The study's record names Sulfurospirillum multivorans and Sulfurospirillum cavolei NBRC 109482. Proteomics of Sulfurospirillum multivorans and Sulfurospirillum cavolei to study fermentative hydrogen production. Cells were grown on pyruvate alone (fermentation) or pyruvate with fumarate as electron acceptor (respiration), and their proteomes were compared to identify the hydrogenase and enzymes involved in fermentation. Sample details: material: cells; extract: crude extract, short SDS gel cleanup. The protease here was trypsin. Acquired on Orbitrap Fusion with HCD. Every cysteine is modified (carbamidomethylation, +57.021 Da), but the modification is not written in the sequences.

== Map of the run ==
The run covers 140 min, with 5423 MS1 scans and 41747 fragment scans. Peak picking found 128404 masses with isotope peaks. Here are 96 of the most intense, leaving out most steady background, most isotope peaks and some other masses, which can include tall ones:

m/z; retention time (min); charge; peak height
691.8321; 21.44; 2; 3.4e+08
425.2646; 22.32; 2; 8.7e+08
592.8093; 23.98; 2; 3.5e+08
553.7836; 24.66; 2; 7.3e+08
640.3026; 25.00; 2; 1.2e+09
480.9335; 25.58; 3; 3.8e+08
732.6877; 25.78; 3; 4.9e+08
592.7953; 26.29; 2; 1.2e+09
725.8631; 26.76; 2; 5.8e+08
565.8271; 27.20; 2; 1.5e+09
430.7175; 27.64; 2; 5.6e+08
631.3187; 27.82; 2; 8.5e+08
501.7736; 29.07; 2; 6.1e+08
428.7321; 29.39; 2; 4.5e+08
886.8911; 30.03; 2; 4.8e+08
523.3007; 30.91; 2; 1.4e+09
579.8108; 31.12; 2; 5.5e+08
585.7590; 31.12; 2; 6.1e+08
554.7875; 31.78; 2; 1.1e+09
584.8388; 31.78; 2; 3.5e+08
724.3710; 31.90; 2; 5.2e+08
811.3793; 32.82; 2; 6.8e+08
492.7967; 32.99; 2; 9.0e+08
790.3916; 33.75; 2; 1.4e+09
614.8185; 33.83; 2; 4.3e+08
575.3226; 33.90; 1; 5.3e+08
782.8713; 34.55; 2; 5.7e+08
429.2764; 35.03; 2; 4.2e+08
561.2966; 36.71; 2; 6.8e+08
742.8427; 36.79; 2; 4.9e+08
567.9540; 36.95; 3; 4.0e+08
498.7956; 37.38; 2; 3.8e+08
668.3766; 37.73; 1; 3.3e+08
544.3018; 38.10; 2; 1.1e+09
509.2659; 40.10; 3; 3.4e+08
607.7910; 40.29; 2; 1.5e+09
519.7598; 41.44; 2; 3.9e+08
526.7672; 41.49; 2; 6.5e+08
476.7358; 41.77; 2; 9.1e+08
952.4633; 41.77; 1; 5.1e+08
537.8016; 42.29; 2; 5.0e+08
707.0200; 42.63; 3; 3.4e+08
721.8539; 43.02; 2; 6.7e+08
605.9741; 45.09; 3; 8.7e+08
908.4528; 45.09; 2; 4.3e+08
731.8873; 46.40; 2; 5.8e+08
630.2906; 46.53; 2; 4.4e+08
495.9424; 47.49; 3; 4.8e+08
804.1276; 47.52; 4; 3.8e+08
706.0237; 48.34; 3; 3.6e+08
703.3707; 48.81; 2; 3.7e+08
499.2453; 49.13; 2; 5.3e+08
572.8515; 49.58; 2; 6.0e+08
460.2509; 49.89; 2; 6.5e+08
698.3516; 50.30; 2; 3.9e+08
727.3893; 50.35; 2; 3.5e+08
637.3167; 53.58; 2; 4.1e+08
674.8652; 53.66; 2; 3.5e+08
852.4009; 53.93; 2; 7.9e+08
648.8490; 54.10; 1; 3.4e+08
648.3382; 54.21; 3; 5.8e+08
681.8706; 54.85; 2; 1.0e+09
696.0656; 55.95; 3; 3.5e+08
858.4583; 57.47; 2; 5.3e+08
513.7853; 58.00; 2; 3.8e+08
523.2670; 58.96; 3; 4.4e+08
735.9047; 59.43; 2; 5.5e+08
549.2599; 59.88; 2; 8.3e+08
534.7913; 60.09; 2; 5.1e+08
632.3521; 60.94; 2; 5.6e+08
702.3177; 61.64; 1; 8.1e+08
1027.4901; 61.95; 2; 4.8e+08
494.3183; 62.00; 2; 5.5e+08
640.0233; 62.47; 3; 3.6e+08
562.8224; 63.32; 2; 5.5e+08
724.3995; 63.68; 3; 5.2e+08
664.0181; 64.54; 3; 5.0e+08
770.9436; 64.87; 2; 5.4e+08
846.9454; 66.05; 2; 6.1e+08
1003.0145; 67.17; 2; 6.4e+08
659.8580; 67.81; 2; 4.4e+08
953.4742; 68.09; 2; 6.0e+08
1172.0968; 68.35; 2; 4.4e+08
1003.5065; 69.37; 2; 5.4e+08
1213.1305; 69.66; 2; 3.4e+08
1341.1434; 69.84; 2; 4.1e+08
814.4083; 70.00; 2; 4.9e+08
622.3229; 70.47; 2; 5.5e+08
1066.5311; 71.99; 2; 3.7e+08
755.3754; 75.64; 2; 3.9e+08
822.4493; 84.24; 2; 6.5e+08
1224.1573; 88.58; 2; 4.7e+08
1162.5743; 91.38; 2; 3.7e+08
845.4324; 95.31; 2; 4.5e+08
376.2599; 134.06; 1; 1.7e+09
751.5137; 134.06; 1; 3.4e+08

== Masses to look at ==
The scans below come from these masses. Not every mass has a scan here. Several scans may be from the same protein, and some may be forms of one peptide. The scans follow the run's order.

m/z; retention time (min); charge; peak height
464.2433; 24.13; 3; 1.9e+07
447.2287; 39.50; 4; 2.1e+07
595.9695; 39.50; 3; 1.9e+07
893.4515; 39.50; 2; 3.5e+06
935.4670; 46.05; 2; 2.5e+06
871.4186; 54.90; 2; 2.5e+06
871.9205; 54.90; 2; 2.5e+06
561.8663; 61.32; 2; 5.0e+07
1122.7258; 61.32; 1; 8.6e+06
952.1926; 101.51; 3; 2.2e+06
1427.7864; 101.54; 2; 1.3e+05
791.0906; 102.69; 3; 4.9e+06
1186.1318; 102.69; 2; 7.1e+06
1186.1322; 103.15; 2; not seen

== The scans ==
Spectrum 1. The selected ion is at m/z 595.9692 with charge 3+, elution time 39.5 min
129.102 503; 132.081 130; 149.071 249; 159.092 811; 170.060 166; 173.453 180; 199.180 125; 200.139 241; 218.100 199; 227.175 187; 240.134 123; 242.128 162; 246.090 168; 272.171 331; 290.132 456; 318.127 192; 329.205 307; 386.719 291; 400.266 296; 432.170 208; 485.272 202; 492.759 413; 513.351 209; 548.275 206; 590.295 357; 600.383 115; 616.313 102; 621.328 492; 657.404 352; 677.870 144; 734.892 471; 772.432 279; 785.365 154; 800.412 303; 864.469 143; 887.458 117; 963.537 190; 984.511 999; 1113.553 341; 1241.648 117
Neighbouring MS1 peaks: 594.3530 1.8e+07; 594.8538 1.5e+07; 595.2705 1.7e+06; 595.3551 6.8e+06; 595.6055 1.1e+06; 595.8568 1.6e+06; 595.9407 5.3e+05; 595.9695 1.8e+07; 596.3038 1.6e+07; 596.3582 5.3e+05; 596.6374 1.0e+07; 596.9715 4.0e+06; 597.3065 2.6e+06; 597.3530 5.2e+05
Marked peaks: 272.17 y2 +PR; 400.27 y3 +K; 513.35 y4 +I; 600.38 y5 +S; 657.40 y6 +G; 329.21 y6^2; 772.43 y7 +D; 386.72 y7^2; 887.46 y8 +D; 984.51 y9 +P; 492.76 y9^2; 1113.55 y10 +E; 1241.65 y11 +K; 621.33 y11^2; 677.87 y12^2 +I; 734.89 y13^2 +N; 800.41 y14^2 +M; 318.13 b2 +WM; 432.17 b3 +N; 548.28 y10-18^2; 785.37 b6-17; 290.13 a2; 590.30 p-17^3; 246.09 int(MN); 485.27 int(NIKE); 159.09 imm W
Leading candidate: WMNIKEPDDGSIKPR
ID confidence: 0.99
Also possible: none
Source protein: Chemotaxis protein CheV (cheV, A0AA86E1B3)

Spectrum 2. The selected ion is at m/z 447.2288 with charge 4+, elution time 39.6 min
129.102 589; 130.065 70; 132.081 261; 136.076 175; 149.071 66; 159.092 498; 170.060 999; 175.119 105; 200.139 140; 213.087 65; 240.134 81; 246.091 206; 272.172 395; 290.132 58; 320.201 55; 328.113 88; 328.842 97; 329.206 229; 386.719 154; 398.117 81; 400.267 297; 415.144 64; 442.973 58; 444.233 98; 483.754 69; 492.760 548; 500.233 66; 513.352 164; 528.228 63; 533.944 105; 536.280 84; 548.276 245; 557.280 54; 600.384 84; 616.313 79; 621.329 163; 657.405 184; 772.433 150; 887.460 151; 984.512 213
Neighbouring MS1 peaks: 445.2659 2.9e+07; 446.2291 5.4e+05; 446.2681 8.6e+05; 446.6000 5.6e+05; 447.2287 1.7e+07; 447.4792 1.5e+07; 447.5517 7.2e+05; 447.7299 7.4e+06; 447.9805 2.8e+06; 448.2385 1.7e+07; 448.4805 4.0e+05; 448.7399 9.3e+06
Same neutral mass as scan 1, at another charge and at about the same time. Recurring here: scan 1's y6, y6^2, y7, y7^2, y8, y9, y9^2 and y11^2.
Marked peaks: 175.12 y1 +R; 272.17 y2 +P; 400.27 y3 +K; 513.35 y4 +I; 600.38 y5 +S; 657.41 y6 +G; 329.21 y6^2; 772.43 y7 +D; 386.72 y7^2; 887.46 y8 +D; 444.23 y8^2; 984.51 y9 +P; 492.76 y9^2; 328.84 y9^3; 557.28 y10^2 +E; 621.33 y11^2 +K; 533.94 y14^3 +MNI; 320.20 y6-18^2; 483.75 y9-18^2; 548.28 y10-18^2; 415.14 b3-17; 528.23 b4-17; 290.13 a2; 442.97 p-17^4; 213.09 int(PD); 246.09 int(MN); 328.11 int(PDD); 159.09 imm W
Leading candidate: WMNIKEPDDGSIKPR
ID confidence: 0.99
Also possible: none
Source protein: Chemotaxis protein CheV (cheV, A0AA86E1B3)

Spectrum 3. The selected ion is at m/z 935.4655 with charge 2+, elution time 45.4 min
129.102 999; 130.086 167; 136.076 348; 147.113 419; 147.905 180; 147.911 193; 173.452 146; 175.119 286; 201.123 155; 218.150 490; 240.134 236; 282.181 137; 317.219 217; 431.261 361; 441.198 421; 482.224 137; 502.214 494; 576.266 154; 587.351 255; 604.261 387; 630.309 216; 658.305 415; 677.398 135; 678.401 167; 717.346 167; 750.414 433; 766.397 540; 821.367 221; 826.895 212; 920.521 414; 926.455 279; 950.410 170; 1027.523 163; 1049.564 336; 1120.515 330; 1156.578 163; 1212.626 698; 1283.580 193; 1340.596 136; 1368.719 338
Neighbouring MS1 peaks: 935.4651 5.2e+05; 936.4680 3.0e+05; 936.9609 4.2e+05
Marked peaks: 147.11 y1 +K; 218.15 y2 +A; 317.22 y3 +V; 431.26 y4 +N; 587.35 y6 +GV; 750.41 y7 +Y; 920.52 y9 +GI; 1049.56 y10 +E; 1212.63 y11 +Y; 1368.72 y13 +GV; 502.21 b4; 658.31 b6 +GV; 821.37 b7 +Y; 950.41 b8 +E; 1120.52 b10 +GI; 1283.58 b11 +Y; 1340.60 b12 +G; 826.90 b15^2 +VNV; 129.10 y1-18; 130.09 y1-17; 201.12 y2-17; 240.13 b2-18; 630.31 a6; 926.46 p-18^2; 136.08 imm Y
Leading candidate: KEEN(deam)GVYEGIYGVNVAK
ID confidence: 0.98
Also possible: none
Source protein: Chemotaxis protein CheV (cheV, A0AA86E1B3)

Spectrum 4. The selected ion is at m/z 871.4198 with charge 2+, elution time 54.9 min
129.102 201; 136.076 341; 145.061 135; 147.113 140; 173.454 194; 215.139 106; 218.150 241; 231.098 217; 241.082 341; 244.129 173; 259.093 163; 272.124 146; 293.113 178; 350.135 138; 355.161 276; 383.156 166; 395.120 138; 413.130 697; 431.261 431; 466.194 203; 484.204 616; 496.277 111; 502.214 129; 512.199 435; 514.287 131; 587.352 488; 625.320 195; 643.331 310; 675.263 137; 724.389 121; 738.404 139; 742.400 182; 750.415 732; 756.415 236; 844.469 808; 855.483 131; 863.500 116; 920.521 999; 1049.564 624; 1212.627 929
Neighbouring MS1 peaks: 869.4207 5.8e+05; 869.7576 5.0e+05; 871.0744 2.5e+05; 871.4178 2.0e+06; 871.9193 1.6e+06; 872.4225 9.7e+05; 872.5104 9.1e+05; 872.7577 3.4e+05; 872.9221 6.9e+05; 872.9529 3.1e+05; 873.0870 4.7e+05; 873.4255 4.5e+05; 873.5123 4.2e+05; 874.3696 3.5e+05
Relative to scan 3, the neutral mass is about 128.09 Da lighter. Recurring here: scan 3's y1, y2, y4, y6, y7, y9, y10 and y11.
Marked peaks: 147.11 y1 +K; 218.15 y2 +A; 431.26 y4 +NV; 587.35 y6 +GV; 750.42 y7 +Y; 863.50 y8 +I; 920.52 y9 +G; 1049.56 y10 +E; 1212.63 y11 +Y; 259.09 b2 +EE; 129.10 y1-18; 241.08 b2-18; 413.13 b4-18; 512.20 b5-18; 675.26 b6-18; 231.10 a2; 272.12 int(N(deam)GV); 293.11 int(YE); 350.14 int(YEG); 136.08 imm Y
Leading candidate: EEN(deam)GVYEGIYGVNVAK
ID confidence: 0.98
Also possible: none
Source protein: Chemotaxis protein CheV (cheV, A0AA86E1B3)

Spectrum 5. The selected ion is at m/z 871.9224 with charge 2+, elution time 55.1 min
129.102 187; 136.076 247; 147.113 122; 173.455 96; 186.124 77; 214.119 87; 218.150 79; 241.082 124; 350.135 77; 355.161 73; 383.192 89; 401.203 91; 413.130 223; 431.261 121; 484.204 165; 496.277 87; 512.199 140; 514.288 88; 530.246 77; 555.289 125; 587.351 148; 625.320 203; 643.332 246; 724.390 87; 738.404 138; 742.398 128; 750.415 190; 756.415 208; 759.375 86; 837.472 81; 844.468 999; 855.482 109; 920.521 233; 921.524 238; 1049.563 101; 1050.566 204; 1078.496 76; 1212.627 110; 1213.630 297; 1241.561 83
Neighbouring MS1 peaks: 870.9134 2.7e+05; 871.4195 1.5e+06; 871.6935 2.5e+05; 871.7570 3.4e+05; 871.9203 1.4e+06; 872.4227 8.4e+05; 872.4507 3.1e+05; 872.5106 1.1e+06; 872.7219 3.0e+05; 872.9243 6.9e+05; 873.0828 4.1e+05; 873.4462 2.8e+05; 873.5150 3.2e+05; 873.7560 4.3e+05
Marked peaks: 147.11 y1 +K; 218.15 y2 +A; 431.26 y4 +NV; 587.35 y6 +GV; 750.42 y7 +Y; 920.52 y9 +GI; 1049.56 y10 +E; 1212.63 y11 +Y; 129.10 y1-18; 241.08 b2-18; 413.13 b4-18; 512.20 b5-18; 350.14 int(YEG); 136.08 imm Y; 921.52 y9+i; 1050.57 y10+i; 1213.63 y11+i
Leading candidate: EEN(deam)GVYEGIYGVNVAK isolated at M+1
ID confidence: 0.90
Also possible: none
Source protein: Chemotaxis protein CheV (cheV, A0AA86E1B3)

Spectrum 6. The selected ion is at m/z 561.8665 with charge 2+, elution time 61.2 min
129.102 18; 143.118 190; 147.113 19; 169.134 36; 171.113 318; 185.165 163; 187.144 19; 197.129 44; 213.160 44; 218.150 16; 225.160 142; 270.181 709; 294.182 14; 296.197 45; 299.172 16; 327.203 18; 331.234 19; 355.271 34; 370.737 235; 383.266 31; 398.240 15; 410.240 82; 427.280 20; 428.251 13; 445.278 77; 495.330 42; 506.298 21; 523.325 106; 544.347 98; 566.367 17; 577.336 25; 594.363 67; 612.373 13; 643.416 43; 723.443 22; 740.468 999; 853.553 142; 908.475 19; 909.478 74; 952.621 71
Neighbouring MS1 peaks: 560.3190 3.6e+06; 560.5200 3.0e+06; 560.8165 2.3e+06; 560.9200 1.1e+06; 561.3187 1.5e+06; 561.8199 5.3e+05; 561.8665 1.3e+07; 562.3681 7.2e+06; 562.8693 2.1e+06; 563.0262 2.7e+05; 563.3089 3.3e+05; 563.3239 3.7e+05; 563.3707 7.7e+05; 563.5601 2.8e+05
Marked peaks: 147.11 y1 +K; 218.15 y2 +A; 331.23 y3 +L; 445.28 y4 +N; 544.35 y5 +V; 643.42 y6 +V; 740.47 y7 +P; 370.74 y7^2; 853.55 y8 +I; 427.28 y8^2; 952.62 y9 +V; 171.11 b2 +GI; 270.18 b3 +V; 383.27 b4 +I; 129.10 y1-18; 428.25 y4-17; 723.44 y7-17; 143.12 a2; 355.27 a4; 169.13 int(PV-28); 185.17 int(IV-28); 197.13 int(PV); 213.16 int(IV); 296.20 int(PVV); 299.17 int(NLA); 327.20 int(VNL); 398.24 int(VNLA); 410.24 int(PVVN); 523.33 int(PVVNL); 594.36 int(PVVNLA)
Leading candidate: GIVIPVVNLAK
ID confidence: 0.99
Also possible: none
Source protein: Chemotaxis protein CheV (cheV, A0AA86E1B3)

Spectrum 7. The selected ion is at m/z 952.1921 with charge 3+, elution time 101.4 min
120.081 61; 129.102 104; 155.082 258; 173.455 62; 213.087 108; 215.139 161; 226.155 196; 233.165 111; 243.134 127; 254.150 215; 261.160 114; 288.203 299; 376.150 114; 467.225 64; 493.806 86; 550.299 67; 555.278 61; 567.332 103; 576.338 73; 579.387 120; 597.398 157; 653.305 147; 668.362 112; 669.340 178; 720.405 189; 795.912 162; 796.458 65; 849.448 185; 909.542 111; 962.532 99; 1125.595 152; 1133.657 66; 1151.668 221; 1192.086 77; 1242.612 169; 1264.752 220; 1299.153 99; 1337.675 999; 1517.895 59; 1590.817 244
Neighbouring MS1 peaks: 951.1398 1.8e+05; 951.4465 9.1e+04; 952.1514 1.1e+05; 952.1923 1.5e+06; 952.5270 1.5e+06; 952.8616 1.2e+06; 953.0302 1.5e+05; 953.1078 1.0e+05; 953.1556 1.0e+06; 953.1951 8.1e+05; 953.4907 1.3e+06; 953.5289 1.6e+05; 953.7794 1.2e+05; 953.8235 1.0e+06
Marked peaks: 288.20 y2 +LR; 550.30 y4 +FD; 720.41 y6 +GI; 849.45 y7 +E; 962.53 y8 +I; 1125.60 y9 +Y; 1337.68 y11 +PD; 669.34 y11^2; 1590.82 y14 +PGV; 795.91 y14^2; 243.13 b2 +EI; 597.40 b5 +IKI; 1151.67 b10; 576.34 b10^2; 1264.75 b11 +L; 1517.90 b14 +PGV; 579.39 b5-18; 1133.66 b10-18; 567.33 b10-18^2; 215.14 a2; 155.08 int(PG); 213.09 int(PD); 233.17 int(IF-28); 254.15 int(PGV); 261.16 int(IF); 376.15 int(PDY); 555.28 int(PNLTE); 668.36 int(PNLTEL); 120.08 imm F
Leading candidate: EIIKIPNLTELPGVPDYIEGIFDLR
ID confidence: 0.90
Also possible: none
Source protein: Chemotaxis protein CheV (cheV, A0AA86E1B3)

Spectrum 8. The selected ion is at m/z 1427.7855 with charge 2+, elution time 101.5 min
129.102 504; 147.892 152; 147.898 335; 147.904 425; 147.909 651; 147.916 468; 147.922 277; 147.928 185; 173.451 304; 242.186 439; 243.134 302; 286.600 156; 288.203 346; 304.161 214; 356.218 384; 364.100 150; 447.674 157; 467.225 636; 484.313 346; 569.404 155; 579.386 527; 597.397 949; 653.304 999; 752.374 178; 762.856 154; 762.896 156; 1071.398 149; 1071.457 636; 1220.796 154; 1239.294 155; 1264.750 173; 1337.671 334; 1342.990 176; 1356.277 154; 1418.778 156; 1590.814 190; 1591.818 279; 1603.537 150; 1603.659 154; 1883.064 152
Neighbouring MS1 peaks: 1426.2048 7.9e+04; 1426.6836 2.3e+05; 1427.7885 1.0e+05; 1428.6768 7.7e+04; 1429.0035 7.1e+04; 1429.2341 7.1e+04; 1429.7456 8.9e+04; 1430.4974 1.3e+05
Same neutral mass as scan 7, in a different charge state and at about the same time. The peaks in common include scan 7's b2, b5, b11, y2, y11 and y14.
Marked peaks: 288.20 y2 +LR; 1337.67 y11; 1590.81 y14 +PGV; 243.13 b2 +EI; 356.22 b3 +I; 484.31 b4 +K; 597.40 b5 +I; 1264.75 b11; 579.39 b5-18; 569.40 a5; 1418.78 p-18^2; 1591.82 y14+i
Leading candidate: EIIKIPNLTELPGVPDYIEGIFDLR
ID confidence: 0.90
Also possible: none
Source protein: Chemotaxis protein CheV (cheV, A0AA86E1B3)

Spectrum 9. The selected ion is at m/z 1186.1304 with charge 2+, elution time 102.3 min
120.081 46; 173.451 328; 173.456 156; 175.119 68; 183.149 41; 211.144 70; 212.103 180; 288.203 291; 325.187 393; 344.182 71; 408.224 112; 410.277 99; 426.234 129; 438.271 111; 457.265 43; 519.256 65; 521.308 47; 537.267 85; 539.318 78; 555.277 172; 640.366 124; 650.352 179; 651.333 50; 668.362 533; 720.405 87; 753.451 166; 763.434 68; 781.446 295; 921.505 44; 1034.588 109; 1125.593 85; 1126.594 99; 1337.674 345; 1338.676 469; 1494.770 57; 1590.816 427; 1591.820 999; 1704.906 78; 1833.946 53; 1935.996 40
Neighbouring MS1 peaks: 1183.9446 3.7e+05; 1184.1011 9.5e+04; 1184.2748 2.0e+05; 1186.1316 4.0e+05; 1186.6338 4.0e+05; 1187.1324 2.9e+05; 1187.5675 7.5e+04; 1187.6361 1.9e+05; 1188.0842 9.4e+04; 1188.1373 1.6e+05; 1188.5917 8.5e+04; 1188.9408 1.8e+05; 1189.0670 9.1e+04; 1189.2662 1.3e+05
Compared with scan 7, the neutral mass is about 483.31 Da lighter. The peaks in common include scan 7's y2, y6, y9, y11 and y14. Shifted by that mass: scan 7's b10 to 668.36 (b6 here), b11 to 781.45 (b7 here), b14 to 1034.59 (b10 here).
Marked peaks: 175.12 y1 +R; 288.20 y2 +L; 720.41 y6; 1125.59 y9 +YIE; 1337.67 y11 +PD; 1590.82 y14 +PGV; 211.14 b2 +IP; 325.19 b3 +N; 438.27 b4 +L; 539.32 b5 +T; 668.36 b6 +E; 781.45 b7 +L; 1034.59 b10 +PGV; 521.31 b5-18; 650.35 b6-18; 651.33 b6-17; 763.43 b7-18; 183.15 a2; 410.28 a4; 640.37 a6; 753.45 a7; 212.10 int(PN); 344.18 int(LTE); 426.23 int(PNLT); 457.27 int(LTEL); 555.28 int(PNLTE); 120.08 imm F; 1126.59 y9+i; 1338.68 y11+i
Leading candidate: IPNLTELPGVPDYIEGIFDLR
ID confidence: 0.99
Also possible: none
Source protein: Chemotaxis protein CheV (cheV, A0AA86E1B3)

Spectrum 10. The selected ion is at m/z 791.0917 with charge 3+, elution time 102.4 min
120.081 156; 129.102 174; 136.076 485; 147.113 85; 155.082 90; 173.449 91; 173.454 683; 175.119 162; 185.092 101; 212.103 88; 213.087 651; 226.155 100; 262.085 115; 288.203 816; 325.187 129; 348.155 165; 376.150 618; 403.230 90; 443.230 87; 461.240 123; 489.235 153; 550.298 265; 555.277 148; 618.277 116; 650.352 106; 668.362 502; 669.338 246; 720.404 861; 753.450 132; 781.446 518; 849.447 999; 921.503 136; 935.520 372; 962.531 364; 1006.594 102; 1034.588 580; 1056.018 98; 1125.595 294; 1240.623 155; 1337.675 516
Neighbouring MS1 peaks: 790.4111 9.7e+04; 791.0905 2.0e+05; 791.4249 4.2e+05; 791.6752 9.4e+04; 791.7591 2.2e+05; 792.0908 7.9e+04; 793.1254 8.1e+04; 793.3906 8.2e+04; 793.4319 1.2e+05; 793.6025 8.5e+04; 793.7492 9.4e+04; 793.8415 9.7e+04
Same neutral mass as scan 9, in a different charge state and at about the same time. Shared peaks include scan 9's b6, b7, b10, y1, y2, y6, y9 and y11.
Marked peaks: 175.12 y1 +R; 288.20 y2 +L; 403.23 y3 +D; 550.30 y4 +F; 720.40 y6 +GI; 849.45 y7 +E; 962.53 y8 +I; 1125.60 y9 +Y; 1240.62 y10 +D; 1337.68 y11 +P; 669.34 y11^2; 325.19 b3 +IPN; 668.36 b6 +LTE; 781.45 b7 +L; 935.52 b9 +PG; 1034.59 b10 +V; 650.35 b6-18; 753.45 a7; 1006.59 a10; 155.08 int(PG); 185.09 int(PD-28); 212.10 int(PN); 213.09 int(PD); 376.15 int(PDY); 489.24 int(PDYI); 555.28 int(PNLTE); 618.28 int(PDYIE); 120.08 imm F; 136.08 imm Y
Leading candidate: IPNLTELPGVPDYIEGIFDLR
ID confidence: 0.99
Also possible: none
Source protein: Chemotaxis protein CheV (cheV, A0AA86E1B3)

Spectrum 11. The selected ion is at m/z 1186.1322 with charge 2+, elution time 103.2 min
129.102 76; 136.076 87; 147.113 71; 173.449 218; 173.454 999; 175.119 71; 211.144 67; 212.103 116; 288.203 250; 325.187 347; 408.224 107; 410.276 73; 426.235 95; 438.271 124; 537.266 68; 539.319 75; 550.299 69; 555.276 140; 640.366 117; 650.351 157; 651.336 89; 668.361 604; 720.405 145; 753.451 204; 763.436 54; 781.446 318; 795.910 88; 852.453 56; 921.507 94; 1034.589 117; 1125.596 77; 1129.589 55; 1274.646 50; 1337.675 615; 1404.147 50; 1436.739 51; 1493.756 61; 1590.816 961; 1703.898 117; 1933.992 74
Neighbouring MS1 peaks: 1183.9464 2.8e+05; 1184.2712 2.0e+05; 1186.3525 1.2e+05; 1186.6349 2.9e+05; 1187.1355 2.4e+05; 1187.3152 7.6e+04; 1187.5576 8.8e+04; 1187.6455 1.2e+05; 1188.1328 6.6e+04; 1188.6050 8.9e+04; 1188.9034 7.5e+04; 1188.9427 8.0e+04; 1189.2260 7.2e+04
Same neutral mass as scan 10, at another charge. Recurring here: that scan's b7, b10, y1, y2, y4, y6, y9 and y11.
Marked peaks: 175.12 y1 +R; 288.20 y2 +L; 550.30 y4 +FD; 720.41 y6 +GI; 1125.60 y9 +YIE; 1337.68 y11 +PD; 1436.74 y12 +V; 1493.76 y13 +G; 1590.82 y14 +P; 795.91 y14^2; 1703.90 y15 +L; 852.45 y15^2; 1933.99 y17 +TE; 1129.59 y20^2 +PNL; 211.14 b2 +IP; 325.19 b3 +N; 438.27 b4 +L; 539.32 b5 +T; 668.36 b6 +E; 781.45 b7 +L; 1034.59 b10 +PGV; 650.35 b6-18; 651.34 b6-17; 763.44 b7-18; 410.28 a4; 640.37 a6; 753.45 a7; 212.10 int(PN); 426.24 int(PNLT); 555.28 int(PNLTE); 136.08 imm Y
Leading candidate: IPNLTELPGVPDYIEGIFDLR
ID confidence: 0.99
Also possible: none
Source protein: Chemotaxis protein CheV (cheV, A0AA86E1B3)

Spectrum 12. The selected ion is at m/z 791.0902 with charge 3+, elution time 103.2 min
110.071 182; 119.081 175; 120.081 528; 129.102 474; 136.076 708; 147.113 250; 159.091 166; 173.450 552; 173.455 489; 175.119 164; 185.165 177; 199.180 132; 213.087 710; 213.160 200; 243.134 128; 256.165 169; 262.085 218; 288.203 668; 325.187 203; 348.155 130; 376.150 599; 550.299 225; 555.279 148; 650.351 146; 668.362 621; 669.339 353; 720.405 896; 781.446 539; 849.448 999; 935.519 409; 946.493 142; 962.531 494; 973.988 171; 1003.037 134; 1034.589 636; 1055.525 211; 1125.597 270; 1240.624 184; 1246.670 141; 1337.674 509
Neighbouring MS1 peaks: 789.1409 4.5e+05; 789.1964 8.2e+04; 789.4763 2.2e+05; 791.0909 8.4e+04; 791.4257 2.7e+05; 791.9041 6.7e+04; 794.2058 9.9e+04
The same neutral mass as scan 11, in a different charge state and at about the same time. The peaks in common include scan 11's b7, b10, y1, y2, y4, y6, y9 and y11.
Marked peaks: 175.12 y1 +R; 288.20 y2 +L; 550.30 y4 +FD; 720.41 y6 +GI; 849.45 y7 +E; 962.53 y8 +I; 1125.60 y9 +Y; 1240.62 y10 +D; 1337.67 y11 +P; 669.34 y11^2; 325.19 b3 +IPN; 668.36 b6 +LTE; 781.45 b7 +L; 935.52 b9 +PG; 1034.59 b10 +V; 1246.67 b12 +PD; 650.35 b6-18; 213.09 int(PD); 243.13 int(EL); 376.15 int(PDY); 555.28 int(PNLTE); 120.08 imm F; 136.08 imm Y
Leading candidate: IPNLTELPGVPDYIEGIFDLR
ID confidence: 0.99
Also possible: none
Source protein: Chemotaxis protein CheV (cheV, A0AA86E1B3)

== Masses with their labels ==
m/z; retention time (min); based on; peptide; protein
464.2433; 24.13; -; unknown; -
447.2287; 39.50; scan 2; WMNIKEPDDGSIKPR; cheV
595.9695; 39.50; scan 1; WMNIKEPDDGSIKPR; cheV
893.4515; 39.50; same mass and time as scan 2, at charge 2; WMNIKEPDDGSIKPR; cheV
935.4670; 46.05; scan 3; KEEN(deam)GVYEGIYGVNVAK; cheV
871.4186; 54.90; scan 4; EEN(deam)GVYEGIYGVNVAK; cheV
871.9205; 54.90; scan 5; EEN(deam)GVYEGIYGVNVAK isolated at M+1; cheV
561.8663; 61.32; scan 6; GIVIPVVNLAK; cheV
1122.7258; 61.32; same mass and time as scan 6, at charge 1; GIVIPVVNLAK; cheV
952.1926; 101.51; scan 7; EIIKIPNLTELPGVPDYIEGIFDLR; cheV
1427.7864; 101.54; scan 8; EIIKIPNLTELPGVPDYIEGIFDLR; cheV
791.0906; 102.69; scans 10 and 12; IPNLTELPGVPDYIEGIFDLR; cheV
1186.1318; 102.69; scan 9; IPNLTELPGVPDYIEGIFDLR; cheV
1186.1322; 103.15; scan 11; IPNLTELPGVPDYIEGIFDLR; cheV

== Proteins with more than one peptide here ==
- Scans 1, 2, 3, 4, 5, 6, 7, 8, 9, 10, 11 and 12: 6 peptides of Chemotaxis protein CheV (cheV, A0AA86E1B3). These scans cover residues 24-40 and 43-93 of its 316 residues.